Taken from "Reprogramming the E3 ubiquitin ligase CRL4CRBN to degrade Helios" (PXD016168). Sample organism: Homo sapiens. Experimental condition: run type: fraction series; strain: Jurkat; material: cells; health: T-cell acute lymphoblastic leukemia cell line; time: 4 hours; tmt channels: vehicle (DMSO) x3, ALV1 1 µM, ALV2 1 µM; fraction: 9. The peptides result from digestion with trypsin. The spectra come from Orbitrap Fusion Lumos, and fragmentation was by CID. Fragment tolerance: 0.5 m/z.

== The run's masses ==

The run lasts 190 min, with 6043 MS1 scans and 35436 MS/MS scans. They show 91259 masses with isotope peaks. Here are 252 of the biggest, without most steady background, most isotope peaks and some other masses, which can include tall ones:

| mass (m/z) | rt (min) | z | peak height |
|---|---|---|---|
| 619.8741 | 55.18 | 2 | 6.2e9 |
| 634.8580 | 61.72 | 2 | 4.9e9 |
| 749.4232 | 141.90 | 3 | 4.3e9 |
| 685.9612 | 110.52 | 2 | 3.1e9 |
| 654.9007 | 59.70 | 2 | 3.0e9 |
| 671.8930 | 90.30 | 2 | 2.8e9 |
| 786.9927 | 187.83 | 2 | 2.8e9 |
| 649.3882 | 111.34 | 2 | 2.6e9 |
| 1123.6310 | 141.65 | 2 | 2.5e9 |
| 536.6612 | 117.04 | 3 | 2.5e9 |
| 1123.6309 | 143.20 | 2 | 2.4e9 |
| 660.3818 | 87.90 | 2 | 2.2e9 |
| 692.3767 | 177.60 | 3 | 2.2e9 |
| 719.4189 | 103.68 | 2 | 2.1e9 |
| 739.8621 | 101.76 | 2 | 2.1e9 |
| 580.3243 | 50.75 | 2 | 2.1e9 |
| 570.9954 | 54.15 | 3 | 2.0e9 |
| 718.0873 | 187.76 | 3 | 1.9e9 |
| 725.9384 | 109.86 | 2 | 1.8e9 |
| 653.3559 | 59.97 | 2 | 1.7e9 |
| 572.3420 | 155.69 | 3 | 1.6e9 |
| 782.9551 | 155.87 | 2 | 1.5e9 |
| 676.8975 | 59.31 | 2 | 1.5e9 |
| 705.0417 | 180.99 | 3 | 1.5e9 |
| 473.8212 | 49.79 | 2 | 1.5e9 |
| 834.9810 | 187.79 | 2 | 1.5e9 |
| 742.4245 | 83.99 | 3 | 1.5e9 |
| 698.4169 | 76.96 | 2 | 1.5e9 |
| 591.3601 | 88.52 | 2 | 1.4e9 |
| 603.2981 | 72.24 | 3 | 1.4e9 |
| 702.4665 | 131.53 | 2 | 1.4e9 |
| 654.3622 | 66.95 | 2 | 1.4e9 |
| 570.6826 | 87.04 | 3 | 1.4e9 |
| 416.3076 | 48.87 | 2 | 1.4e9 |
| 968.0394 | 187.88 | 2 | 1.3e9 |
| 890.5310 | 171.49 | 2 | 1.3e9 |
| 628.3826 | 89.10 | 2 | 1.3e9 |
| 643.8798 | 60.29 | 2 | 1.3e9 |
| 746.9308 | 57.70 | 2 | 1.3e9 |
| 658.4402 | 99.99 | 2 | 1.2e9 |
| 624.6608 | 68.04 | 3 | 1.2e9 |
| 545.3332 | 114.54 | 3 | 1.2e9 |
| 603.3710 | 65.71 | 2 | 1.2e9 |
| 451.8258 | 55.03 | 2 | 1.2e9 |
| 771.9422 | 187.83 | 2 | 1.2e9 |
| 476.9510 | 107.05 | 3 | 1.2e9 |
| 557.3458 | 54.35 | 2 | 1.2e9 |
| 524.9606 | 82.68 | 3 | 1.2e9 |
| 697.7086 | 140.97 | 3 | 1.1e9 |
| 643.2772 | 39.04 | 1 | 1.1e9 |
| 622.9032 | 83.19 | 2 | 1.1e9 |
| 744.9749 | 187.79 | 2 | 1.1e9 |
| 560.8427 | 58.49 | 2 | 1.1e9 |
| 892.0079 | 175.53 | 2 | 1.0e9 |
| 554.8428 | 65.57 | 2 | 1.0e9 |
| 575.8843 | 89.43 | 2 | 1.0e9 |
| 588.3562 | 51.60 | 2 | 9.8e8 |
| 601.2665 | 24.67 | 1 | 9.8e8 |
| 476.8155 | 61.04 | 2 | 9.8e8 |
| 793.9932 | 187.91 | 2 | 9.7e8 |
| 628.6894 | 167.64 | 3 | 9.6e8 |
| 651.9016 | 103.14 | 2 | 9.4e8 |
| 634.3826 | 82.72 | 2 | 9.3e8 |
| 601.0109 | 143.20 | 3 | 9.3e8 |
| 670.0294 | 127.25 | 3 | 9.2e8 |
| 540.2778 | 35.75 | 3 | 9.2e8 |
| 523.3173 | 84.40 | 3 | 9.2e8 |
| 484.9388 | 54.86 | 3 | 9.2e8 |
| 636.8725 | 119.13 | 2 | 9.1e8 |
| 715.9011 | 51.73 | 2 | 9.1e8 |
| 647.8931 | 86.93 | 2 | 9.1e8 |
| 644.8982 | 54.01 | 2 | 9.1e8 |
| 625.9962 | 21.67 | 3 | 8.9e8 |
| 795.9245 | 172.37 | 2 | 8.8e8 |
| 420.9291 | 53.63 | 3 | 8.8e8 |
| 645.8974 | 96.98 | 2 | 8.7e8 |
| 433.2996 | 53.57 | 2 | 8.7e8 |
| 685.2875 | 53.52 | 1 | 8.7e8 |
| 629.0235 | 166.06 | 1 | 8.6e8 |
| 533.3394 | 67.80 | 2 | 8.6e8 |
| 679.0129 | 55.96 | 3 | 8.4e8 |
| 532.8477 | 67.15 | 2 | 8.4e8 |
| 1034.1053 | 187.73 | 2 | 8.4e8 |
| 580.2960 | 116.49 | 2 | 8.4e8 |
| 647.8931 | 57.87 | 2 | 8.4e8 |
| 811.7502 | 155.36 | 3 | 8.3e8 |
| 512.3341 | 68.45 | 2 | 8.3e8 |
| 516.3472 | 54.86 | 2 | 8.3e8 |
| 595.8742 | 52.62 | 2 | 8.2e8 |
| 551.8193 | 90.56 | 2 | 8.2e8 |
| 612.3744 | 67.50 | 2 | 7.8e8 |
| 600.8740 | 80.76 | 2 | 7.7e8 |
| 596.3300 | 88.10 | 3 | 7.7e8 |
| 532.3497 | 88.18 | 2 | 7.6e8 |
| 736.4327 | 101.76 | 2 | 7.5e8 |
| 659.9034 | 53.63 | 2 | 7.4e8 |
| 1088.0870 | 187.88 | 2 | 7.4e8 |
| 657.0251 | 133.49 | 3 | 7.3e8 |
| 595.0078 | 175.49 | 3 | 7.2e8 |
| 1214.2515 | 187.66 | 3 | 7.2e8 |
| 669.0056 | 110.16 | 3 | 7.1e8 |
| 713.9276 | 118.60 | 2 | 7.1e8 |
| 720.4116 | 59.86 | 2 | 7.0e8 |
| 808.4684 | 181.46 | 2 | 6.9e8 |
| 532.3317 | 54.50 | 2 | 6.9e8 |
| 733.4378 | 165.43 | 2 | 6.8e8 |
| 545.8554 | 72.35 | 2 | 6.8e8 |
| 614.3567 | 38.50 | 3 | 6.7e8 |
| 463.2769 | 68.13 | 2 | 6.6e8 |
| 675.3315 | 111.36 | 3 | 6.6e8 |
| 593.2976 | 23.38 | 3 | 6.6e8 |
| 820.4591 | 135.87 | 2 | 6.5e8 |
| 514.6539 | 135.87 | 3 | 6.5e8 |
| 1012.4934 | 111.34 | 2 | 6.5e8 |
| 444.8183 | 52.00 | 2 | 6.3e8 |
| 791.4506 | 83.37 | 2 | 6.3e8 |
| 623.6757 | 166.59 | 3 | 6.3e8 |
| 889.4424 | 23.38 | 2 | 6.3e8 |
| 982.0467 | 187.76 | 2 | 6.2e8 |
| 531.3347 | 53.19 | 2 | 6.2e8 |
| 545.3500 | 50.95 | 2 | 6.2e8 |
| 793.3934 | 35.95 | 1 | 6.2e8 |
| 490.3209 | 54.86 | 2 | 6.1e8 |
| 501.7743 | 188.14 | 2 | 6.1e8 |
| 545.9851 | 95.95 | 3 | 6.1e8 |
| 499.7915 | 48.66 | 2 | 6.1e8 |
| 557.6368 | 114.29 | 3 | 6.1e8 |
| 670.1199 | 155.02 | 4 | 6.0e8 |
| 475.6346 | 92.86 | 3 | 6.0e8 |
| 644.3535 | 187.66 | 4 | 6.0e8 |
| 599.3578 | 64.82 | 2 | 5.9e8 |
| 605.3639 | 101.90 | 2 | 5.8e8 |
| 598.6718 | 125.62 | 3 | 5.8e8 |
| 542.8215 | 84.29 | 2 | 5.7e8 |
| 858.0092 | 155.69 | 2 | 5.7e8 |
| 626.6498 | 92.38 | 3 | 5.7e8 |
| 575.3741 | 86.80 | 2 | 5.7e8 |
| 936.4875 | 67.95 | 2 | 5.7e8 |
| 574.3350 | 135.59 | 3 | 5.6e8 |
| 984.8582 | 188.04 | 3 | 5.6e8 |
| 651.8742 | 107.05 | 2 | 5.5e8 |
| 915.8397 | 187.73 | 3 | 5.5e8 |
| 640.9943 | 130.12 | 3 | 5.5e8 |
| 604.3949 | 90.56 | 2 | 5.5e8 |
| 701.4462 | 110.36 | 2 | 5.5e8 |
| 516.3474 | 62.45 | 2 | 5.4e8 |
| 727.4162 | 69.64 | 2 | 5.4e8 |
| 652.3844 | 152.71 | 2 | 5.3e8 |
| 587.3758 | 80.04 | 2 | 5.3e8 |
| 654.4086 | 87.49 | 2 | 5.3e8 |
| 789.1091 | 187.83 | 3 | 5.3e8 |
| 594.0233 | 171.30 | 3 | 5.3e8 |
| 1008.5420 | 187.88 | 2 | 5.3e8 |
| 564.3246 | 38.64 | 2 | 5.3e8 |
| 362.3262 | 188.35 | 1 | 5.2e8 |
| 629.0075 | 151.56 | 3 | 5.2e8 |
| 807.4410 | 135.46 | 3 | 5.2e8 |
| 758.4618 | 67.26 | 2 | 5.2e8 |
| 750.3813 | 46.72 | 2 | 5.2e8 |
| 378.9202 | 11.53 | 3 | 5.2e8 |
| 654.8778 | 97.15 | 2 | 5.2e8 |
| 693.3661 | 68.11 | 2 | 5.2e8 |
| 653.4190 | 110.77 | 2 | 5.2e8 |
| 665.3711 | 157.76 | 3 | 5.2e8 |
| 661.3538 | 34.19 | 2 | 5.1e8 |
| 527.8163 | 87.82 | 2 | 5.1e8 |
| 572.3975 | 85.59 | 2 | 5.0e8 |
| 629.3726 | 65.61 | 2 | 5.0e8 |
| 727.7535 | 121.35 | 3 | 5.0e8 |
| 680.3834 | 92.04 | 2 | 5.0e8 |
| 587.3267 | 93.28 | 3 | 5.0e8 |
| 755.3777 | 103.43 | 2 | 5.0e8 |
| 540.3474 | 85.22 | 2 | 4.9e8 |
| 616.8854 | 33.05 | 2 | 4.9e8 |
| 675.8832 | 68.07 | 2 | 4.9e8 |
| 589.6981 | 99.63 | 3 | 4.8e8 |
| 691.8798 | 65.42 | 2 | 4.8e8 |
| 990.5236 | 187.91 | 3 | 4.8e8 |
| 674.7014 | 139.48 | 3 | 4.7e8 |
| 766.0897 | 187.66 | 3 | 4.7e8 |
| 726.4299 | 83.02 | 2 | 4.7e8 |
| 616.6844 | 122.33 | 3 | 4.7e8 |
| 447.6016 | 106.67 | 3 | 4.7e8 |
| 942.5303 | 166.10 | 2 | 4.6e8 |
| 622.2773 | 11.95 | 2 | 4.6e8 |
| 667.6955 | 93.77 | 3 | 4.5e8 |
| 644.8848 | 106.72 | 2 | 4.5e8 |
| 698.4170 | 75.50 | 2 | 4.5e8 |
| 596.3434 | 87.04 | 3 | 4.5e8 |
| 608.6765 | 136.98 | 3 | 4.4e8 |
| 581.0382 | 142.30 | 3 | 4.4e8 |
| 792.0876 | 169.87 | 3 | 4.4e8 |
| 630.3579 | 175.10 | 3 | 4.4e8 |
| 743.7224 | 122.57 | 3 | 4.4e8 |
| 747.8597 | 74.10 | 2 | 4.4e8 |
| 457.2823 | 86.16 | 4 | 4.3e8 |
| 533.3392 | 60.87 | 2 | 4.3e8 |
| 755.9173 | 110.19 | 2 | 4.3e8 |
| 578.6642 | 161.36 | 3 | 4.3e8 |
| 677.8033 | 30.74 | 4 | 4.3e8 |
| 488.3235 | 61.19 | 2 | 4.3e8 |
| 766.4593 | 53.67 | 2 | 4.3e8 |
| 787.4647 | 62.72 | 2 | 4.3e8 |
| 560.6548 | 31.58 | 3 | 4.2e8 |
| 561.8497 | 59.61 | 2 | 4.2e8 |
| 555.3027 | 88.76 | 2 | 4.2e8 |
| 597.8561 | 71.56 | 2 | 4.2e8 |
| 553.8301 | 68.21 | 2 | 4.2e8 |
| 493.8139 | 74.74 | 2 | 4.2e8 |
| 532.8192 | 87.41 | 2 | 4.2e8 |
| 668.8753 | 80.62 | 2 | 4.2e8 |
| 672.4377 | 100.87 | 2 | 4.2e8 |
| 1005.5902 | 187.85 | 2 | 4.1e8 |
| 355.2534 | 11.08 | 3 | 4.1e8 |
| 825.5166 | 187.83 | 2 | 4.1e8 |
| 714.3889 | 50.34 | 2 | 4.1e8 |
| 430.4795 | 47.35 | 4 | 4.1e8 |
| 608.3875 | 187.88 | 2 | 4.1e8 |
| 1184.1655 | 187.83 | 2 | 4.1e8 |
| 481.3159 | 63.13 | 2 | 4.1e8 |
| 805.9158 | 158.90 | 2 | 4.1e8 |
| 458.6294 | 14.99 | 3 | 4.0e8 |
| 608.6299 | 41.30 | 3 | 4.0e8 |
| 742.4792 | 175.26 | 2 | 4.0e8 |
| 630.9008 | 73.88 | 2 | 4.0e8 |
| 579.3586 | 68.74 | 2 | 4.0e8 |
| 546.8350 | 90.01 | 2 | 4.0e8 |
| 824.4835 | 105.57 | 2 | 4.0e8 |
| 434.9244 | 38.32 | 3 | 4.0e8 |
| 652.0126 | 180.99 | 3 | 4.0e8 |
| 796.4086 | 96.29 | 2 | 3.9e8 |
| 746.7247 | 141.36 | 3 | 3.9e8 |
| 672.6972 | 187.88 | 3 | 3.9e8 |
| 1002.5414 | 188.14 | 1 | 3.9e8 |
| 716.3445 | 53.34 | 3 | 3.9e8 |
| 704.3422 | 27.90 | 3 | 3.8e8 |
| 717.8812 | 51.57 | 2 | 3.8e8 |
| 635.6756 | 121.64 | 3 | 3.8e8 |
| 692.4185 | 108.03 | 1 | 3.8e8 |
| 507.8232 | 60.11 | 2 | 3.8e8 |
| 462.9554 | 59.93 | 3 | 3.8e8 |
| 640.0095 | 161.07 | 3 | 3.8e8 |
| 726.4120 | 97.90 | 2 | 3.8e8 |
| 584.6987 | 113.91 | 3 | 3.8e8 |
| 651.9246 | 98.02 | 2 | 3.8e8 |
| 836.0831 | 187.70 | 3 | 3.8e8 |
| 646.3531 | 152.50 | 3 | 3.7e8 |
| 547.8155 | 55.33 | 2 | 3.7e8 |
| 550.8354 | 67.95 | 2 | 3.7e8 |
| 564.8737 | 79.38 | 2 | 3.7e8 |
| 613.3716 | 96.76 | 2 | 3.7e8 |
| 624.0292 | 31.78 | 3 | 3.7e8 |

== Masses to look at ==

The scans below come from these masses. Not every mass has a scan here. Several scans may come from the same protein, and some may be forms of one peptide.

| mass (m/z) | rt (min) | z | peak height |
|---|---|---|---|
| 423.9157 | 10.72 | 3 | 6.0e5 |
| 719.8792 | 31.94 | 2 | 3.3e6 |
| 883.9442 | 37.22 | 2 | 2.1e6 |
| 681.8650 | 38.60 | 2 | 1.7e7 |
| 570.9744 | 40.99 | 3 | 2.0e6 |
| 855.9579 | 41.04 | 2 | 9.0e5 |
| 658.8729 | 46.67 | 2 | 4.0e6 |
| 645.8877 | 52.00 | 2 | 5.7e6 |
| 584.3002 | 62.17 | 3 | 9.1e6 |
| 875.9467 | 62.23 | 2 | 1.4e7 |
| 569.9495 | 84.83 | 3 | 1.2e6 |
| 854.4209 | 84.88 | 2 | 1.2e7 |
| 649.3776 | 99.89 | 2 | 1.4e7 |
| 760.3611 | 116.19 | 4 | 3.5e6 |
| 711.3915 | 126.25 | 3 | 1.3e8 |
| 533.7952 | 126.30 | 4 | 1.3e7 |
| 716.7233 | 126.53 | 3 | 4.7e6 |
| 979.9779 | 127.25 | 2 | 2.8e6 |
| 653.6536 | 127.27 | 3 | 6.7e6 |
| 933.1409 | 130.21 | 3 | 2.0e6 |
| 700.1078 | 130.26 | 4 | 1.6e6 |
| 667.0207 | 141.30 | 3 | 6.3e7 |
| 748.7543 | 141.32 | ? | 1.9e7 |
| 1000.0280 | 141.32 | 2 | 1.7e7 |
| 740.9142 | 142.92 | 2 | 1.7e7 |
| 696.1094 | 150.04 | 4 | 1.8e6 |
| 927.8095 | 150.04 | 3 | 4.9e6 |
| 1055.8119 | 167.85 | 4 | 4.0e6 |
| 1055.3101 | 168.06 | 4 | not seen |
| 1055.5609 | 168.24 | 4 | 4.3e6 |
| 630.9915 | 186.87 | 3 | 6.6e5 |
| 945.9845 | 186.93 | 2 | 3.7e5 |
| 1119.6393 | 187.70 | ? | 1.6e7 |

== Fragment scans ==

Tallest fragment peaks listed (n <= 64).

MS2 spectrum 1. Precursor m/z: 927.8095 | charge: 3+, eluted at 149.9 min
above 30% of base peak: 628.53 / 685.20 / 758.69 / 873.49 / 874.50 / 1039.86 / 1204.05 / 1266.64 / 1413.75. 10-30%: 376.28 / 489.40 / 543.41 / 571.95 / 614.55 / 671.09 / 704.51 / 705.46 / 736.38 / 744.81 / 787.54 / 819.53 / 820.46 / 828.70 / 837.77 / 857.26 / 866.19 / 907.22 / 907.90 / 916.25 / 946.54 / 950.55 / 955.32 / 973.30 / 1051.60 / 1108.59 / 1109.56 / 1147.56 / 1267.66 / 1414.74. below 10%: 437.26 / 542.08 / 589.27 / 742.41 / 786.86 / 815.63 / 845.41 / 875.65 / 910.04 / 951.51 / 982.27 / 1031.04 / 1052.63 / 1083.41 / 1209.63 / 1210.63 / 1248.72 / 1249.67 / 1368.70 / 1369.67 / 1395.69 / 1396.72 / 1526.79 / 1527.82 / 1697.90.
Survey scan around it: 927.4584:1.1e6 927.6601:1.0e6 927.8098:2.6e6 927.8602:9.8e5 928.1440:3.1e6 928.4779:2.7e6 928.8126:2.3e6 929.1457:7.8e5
Fragment matches:
376.28	y1 +K(+229.16)
489.40	y2 +I
704.51	y4 +SQ
819.53	y5 +D
950.55	y6 +M
1051.60	y7 +T
1108.59	y8 +G
1209.63	y9 +T
1266.64	y10 +G
1413.75	y11 +F
1526.79	y12 +I
955.32	y16²⁺
589.27	b3 +(+229.16)-C(+57.02)AQ
736.38	b4 +F
873.49	b5 +H
437.26	b5²⁺
543.41	b7²⁺ +PD
571.95	b8²⁺ +G
628.53	b9²⁺ +L
1368.70	b10 +I
685.20	b10²⁺
758.69	b11²⁺ +F
786.86	b12²⁺ +G
837.77	b13²⁺ +T
866.19	b14²⁺ +G
982.27	b16²⁺ +TM
1039.86	b17²⁺ +D
1083.41	b18²⁺ +S
1204.05	b20²⁺ +QI
1248.72	y10-H2O
1395.69	y11-H2O
1396.72	y11-NH3
845.41	a5
705.46	y4 13C
874.50	b5 13C
951.51	y6 13C
1052.63	y7 13C
1109.56	y8 13C
1210.63	y9 13C
1267.66	y10 13C
1369.67	b10 13C
1414.74	y11 13C
1527.82	y12 13C
Match: (+229.16)-C(+57.02)AQFHPDGLIFGTGTMDSQIK(+229.16)
Posterior probability: 0.99
From: Pre-mRNA-processing factor 19 (PRPF19, Q9UMS4)

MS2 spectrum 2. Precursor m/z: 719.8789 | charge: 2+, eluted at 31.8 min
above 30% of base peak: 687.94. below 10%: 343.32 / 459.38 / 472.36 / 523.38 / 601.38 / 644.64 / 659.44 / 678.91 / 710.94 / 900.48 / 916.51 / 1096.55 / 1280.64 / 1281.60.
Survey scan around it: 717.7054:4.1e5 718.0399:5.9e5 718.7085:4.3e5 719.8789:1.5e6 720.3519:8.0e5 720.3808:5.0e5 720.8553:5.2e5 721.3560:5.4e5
Fragment matches:
523.38	y2 +M(+15.99)K(+229.16)
343.32	b1 +(+229.16)-L
472.36	b2 +E
601.38	b3 +E
916.51	b6 +DAE
710.94	p-H2O²⁺
Match: (+229.16)-LEEDAEM(+15.99)K(+229.16)
Posterior probability: 0.90
From: Lupus La protein (SSB, P05455)

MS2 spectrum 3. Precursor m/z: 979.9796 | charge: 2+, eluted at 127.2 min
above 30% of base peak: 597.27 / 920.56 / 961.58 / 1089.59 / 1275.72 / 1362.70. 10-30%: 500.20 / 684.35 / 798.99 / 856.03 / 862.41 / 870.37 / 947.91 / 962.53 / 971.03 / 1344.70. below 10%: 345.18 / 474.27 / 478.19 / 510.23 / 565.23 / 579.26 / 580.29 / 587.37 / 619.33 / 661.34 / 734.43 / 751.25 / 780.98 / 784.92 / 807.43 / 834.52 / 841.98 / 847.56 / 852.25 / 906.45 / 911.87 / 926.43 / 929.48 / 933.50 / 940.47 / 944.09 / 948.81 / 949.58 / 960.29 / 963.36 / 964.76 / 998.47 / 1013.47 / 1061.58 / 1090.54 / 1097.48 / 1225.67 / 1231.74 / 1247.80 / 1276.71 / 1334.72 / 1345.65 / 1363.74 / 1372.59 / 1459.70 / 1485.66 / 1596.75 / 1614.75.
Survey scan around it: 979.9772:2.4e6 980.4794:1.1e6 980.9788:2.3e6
Fragment matches:
500.20	y4
597.27	y5 +P
684.35	y6 +S
870.37	y7 +W
998.47	y8 +Q
1097.48	y9 +V
1225.67	y10 +Q
1372.59	y11 +F
1485.66	y12 +I
1614.75	y13 +E
474.27	b2 +(+229.16)-DE
587.37	b3 +I
734.43	b4 +F
862.41	b5 +Q
961.58	b6 +V
1089.59	b7 +Q
1275.72	b8 +W
1362.70	b9 +S
1459.70	b10 +P
856.03	b12²⁺ +HN
920.56	b13²⁺ +E
579.26	y5-H2O
1344.70	b9-H2O
834.52	a5
933.50	a6
1061.58	a7
1334.72	a9
798.99	b11²⁺ or y13-H2O²⁺
971.03	p-H2O²⁺
962.53	b6 13C
1090.54	b7 13C
1276.71	b8 13C
1363.74	b9 13C
Match: (+229.16)-DEIFQVQWSPHNET
Posterior probability: 0.99
From: Histone-binding protein RBBP4 (RBBP4, Q09028)

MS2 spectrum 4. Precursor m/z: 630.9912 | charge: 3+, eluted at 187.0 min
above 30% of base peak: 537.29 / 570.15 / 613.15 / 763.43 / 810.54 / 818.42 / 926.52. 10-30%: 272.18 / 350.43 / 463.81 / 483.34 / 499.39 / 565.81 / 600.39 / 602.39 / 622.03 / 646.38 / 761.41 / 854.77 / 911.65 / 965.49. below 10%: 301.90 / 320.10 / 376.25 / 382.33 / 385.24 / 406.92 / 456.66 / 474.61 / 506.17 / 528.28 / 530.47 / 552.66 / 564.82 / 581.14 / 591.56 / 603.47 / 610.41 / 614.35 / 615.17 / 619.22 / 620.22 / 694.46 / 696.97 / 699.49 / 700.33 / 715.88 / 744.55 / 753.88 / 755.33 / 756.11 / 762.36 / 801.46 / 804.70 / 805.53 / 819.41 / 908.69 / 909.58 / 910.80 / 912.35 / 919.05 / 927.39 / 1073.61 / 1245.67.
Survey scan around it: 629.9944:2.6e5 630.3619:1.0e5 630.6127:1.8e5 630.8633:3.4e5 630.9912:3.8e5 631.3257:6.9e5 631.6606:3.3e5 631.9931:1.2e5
Fragment matches:
272.18	y2 +PR
385.24	y3 +L
499.39	y4 +N
646.38	y5 +F
761.41	y6 +D
818.42	y7 +G
965.49	y8 +F
483.34	y8²⁺
564.82	y9²⁺ +Y
600.39	b3 +(+229.16)-QIE
763.43	b4 +Y
926.52	b5 +Y
463.81	b5²⁺
1073.61	b6 +F
537.29	b6²⁺
565.81	b7²⁺ +G
1245.67	b8 +D
696.97	b9²⁺ +F
753.88	b10²⁺ +N
810.54	b11²⁺ +L
528.28	b6-H2O²⁺
801.46	b11-H2O²⁺ or y7-NH3
762.36	y6 13C
819.41	y7 13C
927.39	b5 13C
Match: (+229.16)-QIEYYFGDFNLPR
Posterior probability: 0.99
From: Lupus La protein (SSB, P05455)

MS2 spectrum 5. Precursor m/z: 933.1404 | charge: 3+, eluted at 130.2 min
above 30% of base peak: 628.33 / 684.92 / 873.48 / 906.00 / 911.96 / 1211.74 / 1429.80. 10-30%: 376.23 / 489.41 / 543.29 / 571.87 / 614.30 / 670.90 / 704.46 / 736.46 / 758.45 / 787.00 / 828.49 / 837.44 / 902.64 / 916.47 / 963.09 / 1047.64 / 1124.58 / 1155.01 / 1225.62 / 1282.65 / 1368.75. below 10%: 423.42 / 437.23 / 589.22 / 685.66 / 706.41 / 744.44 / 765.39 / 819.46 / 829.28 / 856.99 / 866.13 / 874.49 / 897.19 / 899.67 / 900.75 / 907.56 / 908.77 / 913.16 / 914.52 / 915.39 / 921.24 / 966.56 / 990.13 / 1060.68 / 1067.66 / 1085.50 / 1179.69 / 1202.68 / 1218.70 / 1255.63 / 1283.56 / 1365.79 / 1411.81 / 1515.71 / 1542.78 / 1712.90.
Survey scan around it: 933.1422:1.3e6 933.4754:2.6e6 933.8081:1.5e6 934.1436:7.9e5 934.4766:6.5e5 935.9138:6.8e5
Against scan 1, the neutral mass is about 15.99 Da heavier. Recurring here: scan 1's b11²⁺, b12²⁺, b13²⁺, b14²⁺, y1, y2, y4 and y5. Moved by the same mass, divided by the ion's charge: scan 1's b16²⁺ to 990.13, b17²⁺ to 1047.64, b20²⁺ to 1211.74, y6 to 966.56, y7 to 1067.66.
Fragment matches:
376.23	y1 +K(+229.16)
489.41	y2 +I
704.46	y4 +SQ
819.46	y5 +D
966.56	y6 +M(+15.99)
1067.66	y7 +T
1124.58	y8 +G
1225.62	y9 +T
1282.65	y10 +G
1429.80	y11 +F
1542.78	y12 +I
914.52	y15²⁺ +DGL
963.09	y16²⁺ +P
589.22	b3 +(+229.16)-C(+57.02)AQ
736.46	b4 +F
873.48	b5 +H
437.23	b5²⁺
1085.50	b7 +PD
543.29	b7²⁺
571.87	b8²⁺ +G
1255.63	b9 +L
628.33	b9²⁺
1368.75	b10 +I
684.92	b10²⁺
1515.71	b11 +F
758.45	b11²⁺
787.00	b12²⁺ +G
837.44	b13²⁺ +T
866.13	b14²⁺ +G
916.47	b15²⁺ +T
990.13	b16²⁺ +M(+15.99)
1047.64	b17²⁺ +D
1155.01	b19²⁺ +SQ
1211.74	b20²⁺ +I
706.41	y11-H2O²⁺
907.56	b15-H2O²⁺
1202.68	b20-H2O²⁺
828.49	y13²⁺ or b13-H2O²⁺
856.99	y14²⁺ or b14-H2O²⁺
874.49	b5 13C
1283.56	y10 13C
Match: (+229.16)-C(+57.02)AQFHPDGLIFGTGTM(+15.99)DSQIK(+229.16)
Posterior probability: 0.99
From: Pre-mRNA-processing factor 19 (PRPF19, Q9UMS4)

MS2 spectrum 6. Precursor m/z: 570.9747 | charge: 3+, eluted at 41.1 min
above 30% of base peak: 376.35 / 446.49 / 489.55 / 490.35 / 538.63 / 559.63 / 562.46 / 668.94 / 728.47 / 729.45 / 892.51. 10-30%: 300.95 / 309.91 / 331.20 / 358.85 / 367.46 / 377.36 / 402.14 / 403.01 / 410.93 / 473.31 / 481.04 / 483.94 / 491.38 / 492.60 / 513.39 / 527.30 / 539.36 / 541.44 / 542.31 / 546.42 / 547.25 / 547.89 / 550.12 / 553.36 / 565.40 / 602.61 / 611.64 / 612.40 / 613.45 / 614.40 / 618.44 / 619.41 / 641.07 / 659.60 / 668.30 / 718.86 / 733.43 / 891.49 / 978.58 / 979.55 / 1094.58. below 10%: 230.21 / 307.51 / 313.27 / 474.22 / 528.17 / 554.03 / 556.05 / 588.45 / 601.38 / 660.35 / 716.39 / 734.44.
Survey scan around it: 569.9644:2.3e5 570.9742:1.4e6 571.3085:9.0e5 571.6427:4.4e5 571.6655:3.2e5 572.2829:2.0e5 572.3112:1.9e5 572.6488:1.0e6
Fragment matches:
376.35	y1 +K(+229.16)
490.35	y2 +N
618.44	y3 +Q
309.91	y3²⁺
733.43	y4 +D
367.46	y4²⁺
410.93	y5²⁺ +S
550.12	y7²⁺ +DY
542.31	b3 +(+229.16)-AQL
613.45	b4 +A
728.47	b5 +D
891.49	b6 +Y
446.49	b6²⁺
978.58	b7 +S
489.55	b7²⁺
611.64	b9²⁺ +DQ
668.30	b10²⁺ +N
473.31	y2-NH3
601.38	y3-NH3
716.39	y4-NH3
538.63	b8-H2O²⁺
377.36	y1 13C
491.38	y2 13C
614.40	b4 13C
Match: (+229.16)-AQLADYSDQNK(+229.16)
Posterior probability: 0.99
From: Syntaxin-binding protein 4 (STXBP4, Q6ZWJ1)

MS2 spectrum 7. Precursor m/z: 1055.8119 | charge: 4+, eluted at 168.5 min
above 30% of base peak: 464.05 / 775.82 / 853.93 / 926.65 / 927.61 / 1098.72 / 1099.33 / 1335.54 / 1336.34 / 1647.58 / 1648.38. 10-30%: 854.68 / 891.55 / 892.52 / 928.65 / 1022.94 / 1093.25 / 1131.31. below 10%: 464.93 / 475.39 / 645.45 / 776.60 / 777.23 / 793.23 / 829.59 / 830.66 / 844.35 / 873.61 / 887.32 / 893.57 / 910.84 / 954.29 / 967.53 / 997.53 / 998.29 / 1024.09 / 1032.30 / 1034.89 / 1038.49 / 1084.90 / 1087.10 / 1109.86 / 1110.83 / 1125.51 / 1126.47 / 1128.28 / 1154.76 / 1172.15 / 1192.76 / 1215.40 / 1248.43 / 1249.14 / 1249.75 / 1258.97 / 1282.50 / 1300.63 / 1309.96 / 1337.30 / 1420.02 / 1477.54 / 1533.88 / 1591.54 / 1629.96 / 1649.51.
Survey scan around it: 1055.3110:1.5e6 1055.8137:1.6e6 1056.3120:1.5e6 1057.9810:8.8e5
Fragment matches:
475.39	y2 +VK(+229.16)
645.45	y4 +GI
829.59	y6 +PS
926.65	y7 +P
464.05	y7²⁺
1154.76	y9 +DL
853.93	y14²⁺
910.84	y15²⁺ +I
954.29	y16²⁺ +S
997.53	y17²⁺ +S
1084.90	y19²⁺ +SS
1215.40	y22²⁺ +SSS
1258.97	y23²⁺ +S
891.55	b6
1335.54	b24²⁺
1647.58	b30²⁺
1249.75	y10-H2O or y23-H2O²⁺
892.52	b6 13C
927.61	y7 13C
Match: (+229.16)-IENFSAPPDVTTTTSSSSSSSSIRPAN(+0.98)IDLPPSGIVK(+229.16) as its M+1 isotope
Posterior probability: 0.80
Alternatives: (+229.16)-IENFSAPPDVTTTTSSSSSSSSIRPANIDLPPSGIVK(+229.16) as its M+2 isotope, probability 0.10
From: Disco-interacting protein 2 homolog B (DIP2B, Q9P265)

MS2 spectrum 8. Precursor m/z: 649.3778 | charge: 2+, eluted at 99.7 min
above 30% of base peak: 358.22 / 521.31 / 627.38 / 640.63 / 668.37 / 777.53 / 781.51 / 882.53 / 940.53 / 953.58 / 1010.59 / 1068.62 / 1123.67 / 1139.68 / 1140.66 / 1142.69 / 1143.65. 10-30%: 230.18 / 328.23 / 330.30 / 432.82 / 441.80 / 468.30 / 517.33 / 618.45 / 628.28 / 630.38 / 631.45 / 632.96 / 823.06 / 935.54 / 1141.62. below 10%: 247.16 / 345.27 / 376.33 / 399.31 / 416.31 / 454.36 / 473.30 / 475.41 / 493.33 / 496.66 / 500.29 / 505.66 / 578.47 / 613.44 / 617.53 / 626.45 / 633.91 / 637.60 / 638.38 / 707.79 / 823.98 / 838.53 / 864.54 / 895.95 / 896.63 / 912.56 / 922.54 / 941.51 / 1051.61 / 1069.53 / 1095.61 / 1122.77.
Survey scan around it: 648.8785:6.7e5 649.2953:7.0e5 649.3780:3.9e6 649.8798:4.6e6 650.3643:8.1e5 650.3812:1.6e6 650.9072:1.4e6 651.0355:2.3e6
Fragment matches:
345.27	y3 +GLR
416.31	y4 +A
517.33	y5 +T
630.38	y6 +I
777.53	y7 +F
940.53	y8 +Y
358.22	b1 +(+229.16)-Q
521.31	b2 +Y
668.37	b3 +F
781.51	b4 +I
882.53	b5 +T
953.58	b6 +A
1010.59	b7 +G
1123.67	b8 +L
328.23	y3-NH3
399.31	y4-NH3
500.29	y5-NH3
613.44	y6-NH3
922.54	y8-H2O
864.54	b5-H2O
935.54	b6-H2O
330.30	a1
493.33	a2
640.63	p-H2O²⁺
941.51	y8 13C
Match: (+229.16)-QYFITAGLR
Posterior probability: 0.99
From: WD repeat-containing protein 76 (WDR76, Q9H967)

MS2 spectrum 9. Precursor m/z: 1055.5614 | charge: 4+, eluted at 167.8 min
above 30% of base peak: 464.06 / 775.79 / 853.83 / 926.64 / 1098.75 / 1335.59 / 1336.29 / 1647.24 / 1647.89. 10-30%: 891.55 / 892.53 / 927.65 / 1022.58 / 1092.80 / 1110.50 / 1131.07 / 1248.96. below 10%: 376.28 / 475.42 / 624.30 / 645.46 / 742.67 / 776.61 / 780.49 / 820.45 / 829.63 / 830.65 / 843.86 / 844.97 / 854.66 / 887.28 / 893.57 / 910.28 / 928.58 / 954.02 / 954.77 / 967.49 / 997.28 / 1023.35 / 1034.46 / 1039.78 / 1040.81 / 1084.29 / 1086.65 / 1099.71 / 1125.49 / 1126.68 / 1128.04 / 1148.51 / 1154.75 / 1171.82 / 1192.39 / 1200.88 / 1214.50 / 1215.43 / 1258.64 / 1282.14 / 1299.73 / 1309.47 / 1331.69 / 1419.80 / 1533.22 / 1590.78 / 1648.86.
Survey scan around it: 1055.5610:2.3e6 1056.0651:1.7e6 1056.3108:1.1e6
Fragment matches:
376.28	y1 +K(+229.16)
475.42	y2 +V
645.46	y4 +GI
829.63	y6 +PS
926.64	y7 +P
464.06	y7²⁺
1039.78	y8 +L
1154.75	y9 +D
954.02	y16²⁺
1171.82	y21²⁺
1215.43	y22²⁺ +S
1258.64	y23²⁺ +S
1309.47	y24²⁺ +T
1110.50	y31³⁺
820.45	b5
891.55	b6 +A
1299.73	b10
1335.59	b24²⁺
1590.78	b29²⁺
1647.24	b30²⁺ +L
1022.58	y8-NH3
1128.04	y20²⁺ or y32-H2O³⁺
830.65	y6 13C
892.53	b6 13C
927.65	y7 13C
Match: (+229.16)-IENFSAPPDVTTTTSSSSSSSSIRPAN(+0.98)IDLPPSGIVK(+229.16)
Posterior probability: 0.60
Alternatives: (+229.16)-IENFSAPPDVTTTTSSSSSSSSIR(+0.98)PANIDLPPSGIVK(+229.16), probability 0.15; (+229.16)-IENFSAPPDVTTTTSSSSSSSSIRPANIDLPPSGIVK(+229.16) as its M+1 isotope, probability 0.10
From: Disco-interacting protein 2 homolog B (DIP2B, Q9P265)

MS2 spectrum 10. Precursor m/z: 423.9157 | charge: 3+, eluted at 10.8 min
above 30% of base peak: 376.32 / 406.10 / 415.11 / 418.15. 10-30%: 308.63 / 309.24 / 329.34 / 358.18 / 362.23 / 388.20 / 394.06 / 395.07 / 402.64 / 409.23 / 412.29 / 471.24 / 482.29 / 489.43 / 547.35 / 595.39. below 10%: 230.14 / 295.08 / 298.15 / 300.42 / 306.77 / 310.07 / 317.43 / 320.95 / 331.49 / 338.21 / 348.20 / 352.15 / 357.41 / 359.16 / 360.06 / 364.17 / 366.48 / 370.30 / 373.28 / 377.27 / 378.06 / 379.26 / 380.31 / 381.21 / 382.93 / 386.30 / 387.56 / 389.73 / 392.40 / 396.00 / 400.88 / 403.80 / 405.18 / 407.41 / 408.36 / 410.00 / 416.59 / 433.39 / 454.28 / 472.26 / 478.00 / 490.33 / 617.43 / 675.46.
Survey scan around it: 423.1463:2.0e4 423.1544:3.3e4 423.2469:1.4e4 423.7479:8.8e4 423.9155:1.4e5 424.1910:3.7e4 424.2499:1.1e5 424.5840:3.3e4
Fragment matches:
376.32	y1 +K(+229.16)
433.39	y2 +G
547.35	y3 +N
675.46	y4 +Q
338.21	y4²⁺
482.29	b2 +(+229.16)-DH
595.39	b3 +I
362.23	b4²⁺ +Q
418.15	p-H2O³⁺
377.27	y1 13C
Match: (+229.16)-DHIQNGK(+229.16)
Posterior probability: 0.90
From: Nucleolar RNA helicase 2 (DDX21, Q9NR30)

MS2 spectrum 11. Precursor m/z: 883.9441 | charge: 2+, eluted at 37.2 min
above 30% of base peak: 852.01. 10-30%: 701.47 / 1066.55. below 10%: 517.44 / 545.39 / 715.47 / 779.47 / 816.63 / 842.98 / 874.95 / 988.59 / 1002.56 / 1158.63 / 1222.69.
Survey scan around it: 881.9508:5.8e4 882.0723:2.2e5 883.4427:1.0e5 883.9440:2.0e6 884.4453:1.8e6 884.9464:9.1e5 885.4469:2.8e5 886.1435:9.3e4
Fragment matches:
545.39	y5
701.47	y7 +GV
988.59	y10 +TAD
517.44	b3 +(+229.16)-SSL
779.47	b5 +M(+15.99)D
1066.55	b8 +TAD
1222.69	b10 +GV
874.95	p-H2O²⁺
Match: (+229.16)-SSLM(+15.99)DTADGVPVSSR
Posterior probability: 0.90
From: Disco-interacting protein 2 homolog B (DIP2B, Q9P265)

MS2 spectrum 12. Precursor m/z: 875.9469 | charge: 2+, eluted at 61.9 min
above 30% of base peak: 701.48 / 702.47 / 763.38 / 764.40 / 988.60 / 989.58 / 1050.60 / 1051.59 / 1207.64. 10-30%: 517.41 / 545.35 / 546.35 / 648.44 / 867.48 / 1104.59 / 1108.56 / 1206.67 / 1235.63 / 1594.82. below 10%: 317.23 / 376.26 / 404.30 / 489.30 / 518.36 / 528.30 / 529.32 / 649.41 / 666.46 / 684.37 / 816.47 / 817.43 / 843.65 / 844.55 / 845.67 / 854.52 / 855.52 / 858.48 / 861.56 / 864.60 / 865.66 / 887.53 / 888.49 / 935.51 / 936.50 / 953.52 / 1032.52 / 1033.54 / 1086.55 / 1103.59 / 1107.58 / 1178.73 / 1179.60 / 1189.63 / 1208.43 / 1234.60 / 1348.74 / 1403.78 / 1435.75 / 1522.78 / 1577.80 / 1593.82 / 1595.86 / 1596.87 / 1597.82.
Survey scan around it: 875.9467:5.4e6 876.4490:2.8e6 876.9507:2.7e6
Relative to scan 11, this peptide measures about 15.99 Da lighter. Shared peaks include that scan's b3, y5, y7 and y10. Moved by the same mass: scan 11's b5 to 763.38, b8 to 1050.60, b10 to 1206.67.
Fragment matches:
545.35	y5
701.48	y7 +GV
816.47	y8 +D
887.53	y9 +A
988.60	y10 +T
1103.59	y11 +D
1234.60	y12 +M
317.23	b1 +(+229.16)-S
404.30	b2 +S
517.41	b3 +L
648.44	b4 +M
763.38	b5 +D
864.60	b6 +T
935.51	b7 +A
1050.60	b8 +D
1107.58	b9 +G
1206.67	b10 +V
528.30	y5-NH3
684.37	y7-NH3
1086.55	y11-NH3
1032.52	b8-H2O
1033.54	b8-NH3
1189.63	b10-NH3
376.26	a2
489.30	a3
1178.73	a10
518.36	b3 13C
529.32	y5-NH3 13C
865.66	b6 13C
Match: (+229.16)-SSLMDTADGVPVSSR
Posterior probability: 0.99
From: Disco-interacting protein 2 homolog B (DIP2B, Q9P265)

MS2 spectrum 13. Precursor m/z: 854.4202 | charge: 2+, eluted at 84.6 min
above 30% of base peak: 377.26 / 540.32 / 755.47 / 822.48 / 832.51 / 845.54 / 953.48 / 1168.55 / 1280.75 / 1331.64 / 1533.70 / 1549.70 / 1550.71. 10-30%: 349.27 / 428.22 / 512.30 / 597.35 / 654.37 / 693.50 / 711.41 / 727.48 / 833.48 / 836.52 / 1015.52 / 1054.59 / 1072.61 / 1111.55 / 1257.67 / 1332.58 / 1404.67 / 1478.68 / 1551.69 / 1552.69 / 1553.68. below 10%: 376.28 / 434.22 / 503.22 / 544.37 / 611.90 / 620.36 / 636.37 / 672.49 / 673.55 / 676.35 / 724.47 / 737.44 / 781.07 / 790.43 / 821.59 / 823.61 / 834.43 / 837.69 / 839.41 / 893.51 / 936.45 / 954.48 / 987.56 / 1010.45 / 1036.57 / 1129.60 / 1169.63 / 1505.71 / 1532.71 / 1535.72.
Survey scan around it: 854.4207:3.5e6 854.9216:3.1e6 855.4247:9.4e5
Fragment matches:
693.50	y6
953.48	y8 +PY
1111.55	y10 +GT
1168.55	y11 +G
1331.64	y12 +Y
377.26	b1 +(+229.16)-F
540.32	b2 +Y
597.35	b3 +G
654.37	b4 +G
755.47	b5 +T
1015.52	b7 +PY
1072.61	b8 +G
1129.60	b9 +G
1257.67	b10 +Q
1404.67	b11 +F
1533.70	b12 +E
434.22	y3-NH3
676.35	y6-NH3
839.41	y7-NH3
936.45	y8-NH3
1036.57	y9-H2O
737.44	b5-H2O
349.27	a1
512.30	a2
727.48	a5
987.56	a7
1505.71	a12
1054.59	y9 or b8-H2O
845.54	p-H2O²⁺
954.48	y8 13C
1169.63	y11 13C
1332.58	y12 13C
Match: (+229.16)-FYGGTPYGGQFER
Posterior probability: 0.99
From: Nucleolar RNA helicase 2 (DDX21, Q9NR30)

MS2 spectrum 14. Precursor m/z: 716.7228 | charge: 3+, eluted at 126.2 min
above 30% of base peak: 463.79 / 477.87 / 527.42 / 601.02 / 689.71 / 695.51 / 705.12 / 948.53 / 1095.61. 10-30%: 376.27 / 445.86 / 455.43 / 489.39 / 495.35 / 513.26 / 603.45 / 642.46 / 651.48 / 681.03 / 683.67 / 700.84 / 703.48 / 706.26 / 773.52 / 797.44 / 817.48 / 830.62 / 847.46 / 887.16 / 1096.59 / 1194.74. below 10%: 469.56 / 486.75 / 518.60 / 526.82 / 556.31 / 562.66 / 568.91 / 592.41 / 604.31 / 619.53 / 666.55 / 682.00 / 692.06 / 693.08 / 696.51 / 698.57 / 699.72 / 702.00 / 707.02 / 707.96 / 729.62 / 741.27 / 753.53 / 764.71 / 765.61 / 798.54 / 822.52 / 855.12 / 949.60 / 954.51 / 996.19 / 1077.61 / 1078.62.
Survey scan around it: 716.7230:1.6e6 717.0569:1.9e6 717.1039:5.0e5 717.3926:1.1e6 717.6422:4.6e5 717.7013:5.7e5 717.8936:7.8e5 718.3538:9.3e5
Fragment matches:
376.27	y1 +K(+229.16)
489.39	y2 +L
603.45	y3 +N
847.46	y5 +ED
948.53	y6 +T
1095.61	y7 +F
1194.74	y8 +V
666.55	y9²⁺ +H
703.48	b5
817.48	b6 +N
954.51	b7 +H
477.87	b7²⁺
527.42	b8²⁺ +V
601.02	b9²⁺ +F
651.48	b10²⁺ +T
830.62	b13²⁺ +EDN
887.16	b14²⁺ +L
1077.61	y7-H2O
1078.62	y7-NH3
642.46	b10-H2O²⁺
949.60	y6 13C
1096.59	y7 13C
Match: (+229.16)-GM(+15.99)GLVNHVFTEDNLK(+229.16)
Posterior probability: 0.99
From: Amidophosphoribosyltransferase (PPAT, Q06203)

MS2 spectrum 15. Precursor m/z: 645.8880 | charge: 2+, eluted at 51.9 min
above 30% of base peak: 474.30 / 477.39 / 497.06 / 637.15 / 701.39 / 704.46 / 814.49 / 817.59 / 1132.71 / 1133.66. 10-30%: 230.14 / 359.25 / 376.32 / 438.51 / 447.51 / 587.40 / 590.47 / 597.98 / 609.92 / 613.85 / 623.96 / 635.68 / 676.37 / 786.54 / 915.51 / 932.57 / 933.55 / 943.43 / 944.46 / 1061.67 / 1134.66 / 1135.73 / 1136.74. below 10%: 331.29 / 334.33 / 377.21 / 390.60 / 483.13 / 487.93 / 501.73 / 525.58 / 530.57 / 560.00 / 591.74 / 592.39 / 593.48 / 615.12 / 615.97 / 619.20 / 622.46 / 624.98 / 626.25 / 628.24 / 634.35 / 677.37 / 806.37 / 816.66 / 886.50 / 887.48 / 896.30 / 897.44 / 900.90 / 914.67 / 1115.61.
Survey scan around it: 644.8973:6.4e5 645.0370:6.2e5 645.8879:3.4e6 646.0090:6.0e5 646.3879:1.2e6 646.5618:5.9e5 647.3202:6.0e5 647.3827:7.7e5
Fragment matches:
376.32	y1 +K(+229.16)
477.39	y2 +T
590.47	y3 +I
704.46	y4 +N
817.59	y5 +L
932.57	y6 +D
359.25	b1 +(+229.16)-E
474.30	b2 +D
587.40	b3 +L
701.39	b4 +N
814.49	b5 +I
915.51	b6 +T
914.67	y6-H2O
897.44	b6-H2O
331.29	a1
786.54	a5
637.15	p-H2O²⁺
377.21	y1 13C
933.55	y6 13C
Match: (+229.16)-EDLNITK(+229.16)
Posterior probability: 0.99
From: Metalloendopeptidase OMA1, mitochondrial (OMA1, Q96E52)

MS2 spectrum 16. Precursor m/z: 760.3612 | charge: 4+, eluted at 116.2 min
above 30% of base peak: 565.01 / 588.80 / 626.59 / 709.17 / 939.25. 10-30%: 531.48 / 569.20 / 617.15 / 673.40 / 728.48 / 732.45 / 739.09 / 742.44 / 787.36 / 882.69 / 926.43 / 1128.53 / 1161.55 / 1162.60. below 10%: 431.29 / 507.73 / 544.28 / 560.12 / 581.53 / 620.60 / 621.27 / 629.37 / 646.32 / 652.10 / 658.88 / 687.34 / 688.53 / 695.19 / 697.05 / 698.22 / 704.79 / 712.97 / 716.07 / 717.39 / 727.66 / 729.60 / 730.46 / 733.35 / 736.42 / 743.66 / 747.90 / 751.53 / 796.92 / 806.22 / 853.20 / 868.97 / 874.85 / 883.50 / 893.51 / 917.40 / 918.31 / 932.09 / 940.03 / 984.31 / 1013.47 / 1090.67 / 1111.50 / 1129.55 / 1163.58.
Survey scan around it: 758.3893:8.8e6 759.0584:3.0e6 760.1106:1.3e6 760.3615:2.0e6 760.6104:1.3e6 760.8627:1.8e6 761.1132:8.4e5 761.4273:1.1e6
Fragment matches:
431.29	y3 +QQR
917.40	y11
1161.55	y13 +FP
732.45	y27³⁺
629.37	b5
588.80	b11²⁺
918.31	y11 13C
1162.60	y13 13C
Match: (+229.16)-GGPMGRGGYGGGGSGGGGRGGFPSGGGGGGGQQR as its M+2 isotope
Posterior probability: 0.90
From: RNA-binding protein FUS (FUS, P35637)

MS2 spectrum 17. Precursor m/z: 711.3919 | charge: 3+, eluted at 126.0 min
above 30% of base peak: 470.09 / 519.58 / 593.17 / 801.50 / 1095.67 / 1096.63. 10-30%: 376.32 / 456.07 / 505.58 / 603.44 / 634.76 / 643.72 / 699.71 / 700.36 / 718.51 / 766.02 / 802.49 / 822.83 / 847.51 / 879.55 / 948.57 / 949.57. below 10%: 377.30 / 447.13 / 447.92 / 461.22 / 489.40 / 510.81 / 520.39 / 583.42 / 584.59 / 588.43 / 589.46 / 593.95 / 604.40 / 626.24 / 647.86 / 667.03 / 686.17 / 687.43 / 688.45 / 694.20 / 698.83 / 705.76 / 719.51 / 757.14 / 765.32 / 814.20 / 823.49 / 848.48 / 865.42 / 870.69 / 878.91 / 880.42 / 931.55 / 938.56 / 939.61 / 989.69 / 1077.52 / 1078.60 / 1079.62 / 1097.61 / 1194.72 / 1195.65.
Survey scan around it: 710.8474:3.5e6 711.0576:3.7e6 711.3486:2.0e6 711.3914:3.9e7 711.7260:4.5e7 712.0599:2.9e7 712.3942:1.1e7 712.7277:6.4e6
Against scan 14, the neutral mass is about 15.99 Da lighter. Recurring here: scan 14's y1, y2, y3, y5, y6, y7 and y8. Shifted by that mass, divided by the ion's charge: scan 14's b5 to 687.43, b6 to 801.50, b7 to 938.56, b7²⁺ to 470.09, b8²⁺ to 519.58.
Fragment matches:
376.32	y1 +K(+229.16)
489.40	y2 +L
603.44	y3 +N
718.51	y4 +D
847.51	y5 +E
948.57	y6 +T
1095.67	y7 +F
1194.72	y8 +V
588.43	b4
687.43	b5 +V
801.50	b6 +N
938.56	b7 +H
470.09	b7²⁺
519.58	b8²⁺ +V
593.17	b9²⁺ +F
643.72	b10²⁺ +T
822.83	b13²⁺ +EDN
878.91	b14²⁺ +L
700.36	y4-H2O
931.55	y6-NH3
1078.60	y7-NH3
377.30	y1 13C
604.40	y3 13C
688.45	b5 13C
719.51	y4 13C
848.48	y5 13C
1079.62	y7-NH3 13C
Match: (+229.16)-GMGLVNHVFTEDNLK(+229.16)
Posterior probability: 0.99
From: Amidophosphoribosyltransferase (PPAT, Q06203)

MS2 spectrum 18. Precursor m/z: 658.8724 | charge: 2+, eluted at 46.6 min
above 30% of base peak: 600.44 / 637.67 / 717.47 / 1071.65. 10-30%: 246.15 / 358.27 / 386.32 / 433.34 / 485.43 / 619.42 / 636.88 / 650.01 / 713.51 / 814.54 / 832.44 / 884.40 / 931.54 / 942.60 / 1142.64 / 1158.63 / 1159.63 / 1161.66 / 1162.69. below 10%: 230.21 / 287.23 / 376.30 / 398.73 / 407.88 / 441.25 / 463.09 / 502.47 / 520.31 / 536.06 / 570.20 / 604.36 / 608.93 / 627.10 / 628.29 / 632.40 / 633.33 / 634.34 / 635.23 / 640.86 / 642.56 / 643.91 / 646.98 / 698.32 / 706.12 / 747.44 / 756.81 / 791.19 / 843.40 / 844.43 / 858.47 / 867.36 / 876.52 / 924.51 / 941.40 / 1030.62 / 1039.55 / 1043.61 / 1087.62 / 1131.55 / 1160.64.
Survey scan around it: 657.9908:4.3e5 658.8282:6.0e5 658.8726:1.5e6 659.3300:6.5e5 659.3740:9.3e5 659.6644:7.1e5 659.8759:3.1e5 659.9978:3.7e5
Fragment matches:
246.15	y2 +AR
604.36	y5 +TQE
717.47	y6 +L
832.44	y7 +D
931.54	y8 +V
1030.62	y9 +V
287.23	b1 +(+229.16)-G
386.32	b2 +V
485.43	b3 +V
600.44	b4 +D
713.51	b5 +L
814.54	b6 +T
942.60	b7 +Q
1071.65	b8 +E
1142.64	b9 +A
924.51	b7-H2O
1043.61	a8
358.27	a2 or y3-NH3
650.01	p-H2O²⁺
Match: (+229.16)-GVVDLTQEAR
Posterior probability: 0.99
From: Trinucleotide repeat-containing gene 18 protein (TNRC18, O15417)

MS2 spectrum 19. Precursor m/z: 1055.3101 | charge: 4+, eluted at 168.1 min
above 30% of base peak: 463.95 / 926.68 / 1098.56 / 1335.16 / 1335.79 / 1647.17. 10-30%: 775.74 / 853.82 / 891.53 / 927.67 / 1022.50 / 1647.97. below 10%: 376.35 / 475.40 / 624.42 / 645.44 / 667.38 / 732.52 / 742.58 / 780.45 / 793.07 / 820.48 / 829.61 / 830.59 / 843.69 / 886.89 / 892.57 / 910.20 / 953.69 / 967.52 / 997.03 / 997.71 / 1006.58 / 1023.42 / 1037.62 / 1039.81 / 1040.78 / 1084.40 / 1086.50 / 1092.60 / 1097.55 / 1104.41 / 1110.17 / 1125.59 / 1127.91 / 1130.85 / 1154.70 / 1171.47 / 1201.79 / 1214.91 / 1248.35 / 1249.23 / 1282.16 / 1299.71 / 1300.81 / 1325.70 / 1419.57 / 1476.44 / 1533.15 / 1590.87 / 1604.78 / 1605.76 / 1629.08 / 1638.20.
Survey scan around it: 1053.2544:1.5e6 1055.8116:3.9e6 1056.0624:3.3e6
Fragment matches:
376.35	y1 +K(+229.16)
475.40	y2 +V
645.44	y4 +GI
732.52	y5 +S
829.61	y6 +P
926.68	y7 +P
463.95	y7²⁺
1039.81	y8 +L
1154.70	y9 +D
775.74	y13²⁺
853.82	y14²⁺ +R
910.20	y15²⁺ +I
953.69	y16²⁺ +S
1040.78	y18²⁺ +SS
1084.40	y19²⁺ +S
1171.47	y21²⁺ +SS
1214.91	y22²⁺ +S
820.48	b5
891.53	b6 +A
1299.71	b10
1335.16	b24²⁺
1476.44	b27²⁺ +PAN
1647.17	b30²⁺ +IDL
1248.35	b23-H2O²⁺
830.59	y6 13C
892.57	b6 13C
927.67	y7 13C
1300.81	b10 13C
Match: (+229.16)-IENFSAPPDVTTTTSSSSSSSSIRPANIDLPPSGIVK(+229.16)
Posterior probability: 0.99
From: Disco-interacting protein 2 homolog B (DIP2B, Q9P265)

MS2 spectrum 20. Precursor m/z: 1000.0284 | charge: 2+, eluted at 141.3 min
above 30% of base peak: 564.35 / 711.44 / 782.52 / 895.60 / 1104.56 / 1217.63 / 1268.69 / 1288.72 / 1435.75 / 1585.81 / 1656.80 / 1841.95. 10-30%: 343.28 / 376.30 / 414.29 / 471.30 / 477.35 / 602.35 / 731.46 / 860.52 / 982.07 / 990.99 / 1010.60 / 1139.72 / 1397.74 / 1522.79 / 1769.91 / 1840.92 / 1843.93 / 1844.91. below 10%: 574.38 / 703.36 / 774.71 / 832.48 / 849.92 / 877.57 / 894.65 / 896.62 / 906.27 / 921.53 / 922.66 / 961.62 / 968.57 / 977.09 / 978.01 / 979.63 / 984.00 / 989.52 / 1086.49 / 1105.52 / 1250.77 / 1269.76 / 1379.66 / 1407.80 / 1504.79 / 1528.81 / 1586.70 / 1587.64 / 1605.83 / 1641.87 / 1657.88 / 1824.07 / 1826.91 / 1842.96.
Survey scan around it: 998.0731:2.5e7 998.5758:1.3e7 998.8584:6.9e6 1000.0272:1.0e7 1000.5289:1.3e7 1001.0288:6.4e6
Fragment matches:
376.30	y1 +K(+229.16)
477.35	y2 +T
564.35	y3 +S
711.44	y4 +F
782.52	y5 +A
895.60	y6 +L
1010.60	y7 +D
1139.72	y8 +E
1268.69	y9 +E
1397.74	y10 +E
1528.81	y11 +M
1585.81	y12 +G
1656.80	y13 +A
343.28	b1 +(+229.16)-L
414.29	b2 +A
471.30	b3 +G
602.35	b4 +M
731.46	b5 +E
860.52	b6 +E
989.52	b7 +E
1104.56	b8 +D
1217.63	b9 +L
1288.72	b10 +A
1435.75	b11 +F
1522.79	b12 +S
877.57	y6-H2O
1250.77	y9-H2O
1379.66	y10-H2O
1086.49	b8-H2O
1504.79	b12-H2O
1605.83	b13-H2O
574.38	a4
703.36	a5
832.48	a6
961.62	a7
1407.80	a11
990.99	p-H2O²⁺
896.62	y6 13C
1105.52	b8 13C
1269.76	y9 13C
1586.70	y12 13C
1657.88	y13 13C
Match: (+229.16)-LAGMEEEDLAFSTK(+229.16)
Posterior probability: 0.99
From: General transcription and DNA repair factor IIH helicase/translocase subunit XPB (ERCC3, P19447)

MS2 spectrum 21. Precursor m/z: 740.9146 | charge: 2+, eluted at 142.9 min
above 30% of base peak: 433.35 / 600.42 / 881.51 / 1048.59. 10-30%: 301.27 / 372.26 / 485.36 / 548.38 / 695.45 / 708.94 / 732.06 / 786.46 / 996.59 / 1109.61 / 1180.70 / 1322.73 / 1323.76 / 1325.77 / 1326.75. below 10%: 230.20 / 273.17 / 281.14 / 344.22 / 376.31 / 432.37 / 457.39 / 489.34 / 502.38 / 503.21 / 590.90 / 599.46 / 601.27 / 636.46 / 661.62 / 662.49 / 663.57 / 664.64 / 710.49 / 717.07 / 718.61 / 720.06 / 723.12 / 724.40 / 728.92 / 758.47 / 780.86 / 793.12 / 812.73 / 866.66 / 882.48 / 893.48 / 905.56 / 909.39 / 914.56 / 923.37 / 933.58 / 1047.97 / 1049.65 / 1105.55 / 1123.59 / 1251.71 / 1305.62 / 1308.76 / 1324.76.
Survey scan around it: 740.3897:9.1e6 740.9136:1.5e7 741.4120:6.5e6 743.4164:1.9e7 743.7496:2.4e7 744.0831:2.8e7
Fragment matches:
376.31	y1 +K(+229.16)
433.35	y2 +G
548.38	y3 +D
695.45	y4 +F
881.51	y5 +W
996.59	y6 +D
1109.61	y7 +I
1180.70	y8 +A
590.90	y8²⁺
301.27	b1 +(+229.16)-A
372.26	b2 +A
485.36	b3 +I
600.42	b4 +D
786.46	b5 +W
933.58	b6 +F
1048.59	b7 +D
1105.55	b8 +G
432.37	y5-H2O²⁺
273.17	a1
344.22	a2
457.39	a3
905.56	a6
732.06	p-H2O²⁺
601.27	b4 13C
882.48	y5 13C
1049.65	b7 13C
Match: (+229.16)-AAIDWFDGK(+229.16)
Posterior probability: 0.99
From: RNA-binding protein FUS (FUS, P35637) (or a close relative)

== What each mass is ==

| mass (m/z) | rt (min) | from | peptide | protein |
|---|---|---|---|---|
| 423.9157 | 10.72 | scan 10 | (+229.16)-DHIQNGK(+229.16) | DDX21 |
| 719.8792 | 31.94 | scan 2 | (+229.16)-LEEDAEM(+15.99)K(+229.16) | SSB |
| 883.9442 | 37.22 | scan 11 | (+229.16)-SSLM(+15.99)DTADGVPVSSR | DIP2B |
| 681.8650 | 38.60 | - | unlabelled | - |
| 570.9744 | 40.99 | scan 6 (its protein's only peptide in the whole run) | (+229.16)-AQLADYSDQNK(+229.16) | STXBP4 (rests on one peptide) |
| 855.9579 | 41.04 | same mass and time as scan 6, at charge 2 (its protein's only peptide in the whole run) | (+229.16)-AQLADYSDQNK(+229.16) | STXBP4 (rests on one peptide) |
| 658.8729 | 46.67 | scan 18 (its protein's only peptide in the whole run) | (+229.16)-GVVDLTQEAR | TNRC18 (rests on one peptide) |
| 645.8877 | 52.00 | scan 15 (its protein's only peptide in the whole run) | (+229.16)-EDLNITK(+229.16) | OMA1 (rests on one peptide) |
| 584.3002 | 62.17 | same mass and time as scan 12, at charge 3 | (+229.16)-SSLMDTADGVPVSSR | DIP2B |
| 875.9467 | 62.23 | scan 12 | (+229.16)-SSLMDTADGVPVSSR | DIP2B |
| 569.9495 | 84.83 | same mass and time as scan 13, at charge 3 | (+229.16)-FYGGTPYGGQFER | DDX21 |
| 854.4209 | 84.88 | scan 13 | (+229.16)-FYGGTPYGGQFER | DDX21 |
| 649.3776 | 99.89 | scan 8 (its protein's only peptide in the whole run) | (+229.16)-QYFITAGLR | WDR76 (rests on one peptide) |
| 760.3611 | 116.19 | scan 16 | (+229.16)-GGPMGRGGYGGGGSGGGGRGGFPSGGGGGGGQQR as its M+2 isotope | FUS |
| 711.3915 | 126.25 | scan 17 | (+229.16)-GMGLVNHVFTEDNLK(+229.16) | PPAT |
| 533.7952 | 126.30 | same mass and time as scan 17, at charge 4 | (+229.16)-GMGLVNHVFTEDNLK(+229.16) | PPAT |
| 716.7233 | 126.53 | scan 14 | (+229.16)-GM(+15.99)GLVNHVFTEDNLK(+229.16) | PPAT |
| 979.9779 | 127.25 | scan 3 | (+229.16)-DEIFQVQWSPHNET | RBBP4 |
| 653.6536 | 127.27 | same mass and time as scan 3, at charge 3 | (+229.16)-DEIFQVQWSPHNET | RBBP4 |
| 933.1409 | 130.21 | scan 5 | (+229.16)-C(+57.02)AQFHPDGLIFGTGTM(+15.99)DSQIK(+229.16) | PRPF19 |
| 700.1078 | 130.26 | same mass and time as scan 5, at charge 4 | (+229.16)-C(+57.02)AQFHPDGLIFGTGTM(+15.99)DSQIK(+229.16) | PRPF19 |
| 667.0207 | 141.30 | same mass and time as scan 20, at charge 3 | (+229.16)-LAGMEEEDLAFSTK(+229.16) | ERCC3 |
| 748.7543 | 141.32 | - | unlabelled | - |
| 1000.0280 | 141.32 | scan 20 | (+229.16)-LAGMEEEDLAFSTK(+229.16) | ERCC3 |
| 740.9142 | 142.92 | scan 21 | (+229.16)-AAIDWFDGK(+229.16) | FUS (or a close relative) |
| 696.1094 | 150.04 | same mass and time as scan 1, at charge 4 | (+229.16)-C(+57.02)AQFHPDGLIFGTGTMDSQIK(+229.16) | PRPF19 |
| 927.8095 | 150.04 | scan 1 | (+229.16)-C(+57.02)AQFHPDGLIFGTGTMDSQIK(+229.16) | PRPF19 |
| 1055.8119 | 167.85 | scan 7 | (+229.16)-IENFSAPPDVTTTTSSSSSSSSIRPAN(+0.98)IDLPPSGIVK(+229.16) as its M+1 isotope (uncertain) | DIP2B |
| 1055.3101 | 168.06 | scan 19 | (+229.16)-IENFSAPPDVTTTTSSSSSSSSIRPANIDLPPSGIVK(+229.16) | DIP2B |
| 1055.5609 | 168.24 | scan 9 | (+229.16)-IENFSAPPDVTTTTSSSSSSSSIRPAN(+0.98)IDLPPSGIVK(+229.16) (modification uncertain) | DIP2B |
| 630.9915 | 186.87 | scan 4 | (+229.16)-QIEYYFGDFNLPR | SSB |
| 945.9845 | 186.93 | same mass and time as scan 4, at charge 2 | (+229.16)-QIEYYFGDFNLPR | SSB |
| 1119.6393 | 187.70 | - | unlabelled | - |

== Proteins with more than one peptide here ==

- Scans 2 and 4: 2 peptides of Lupus La protein (SSB, P05455). These scans cover residues 20-32 and 217-224 of its 408 residues.
- Scans 7, 9, 11, 12 and 19: 2 peptides of Disco-interacting protein 2 homolog B (DIP2B, Q9P265). These scans cover residues 213-249 and 258-272 of its 1576 residues.
- Scans 10 and 13: 2 peptides of Nucleolar RNA helicase 2 (DDX21, Q9NR30). These scans cover residues 292-304 and 321-327 of its 783 residues.
- Scans 16 and 21: 2 peptides of RNA-binding protein FUS (FUS, P35637). These scans cover residues 349-357 and 389-422 of its 526 residues. 1 of the peptides could also come from a close relative.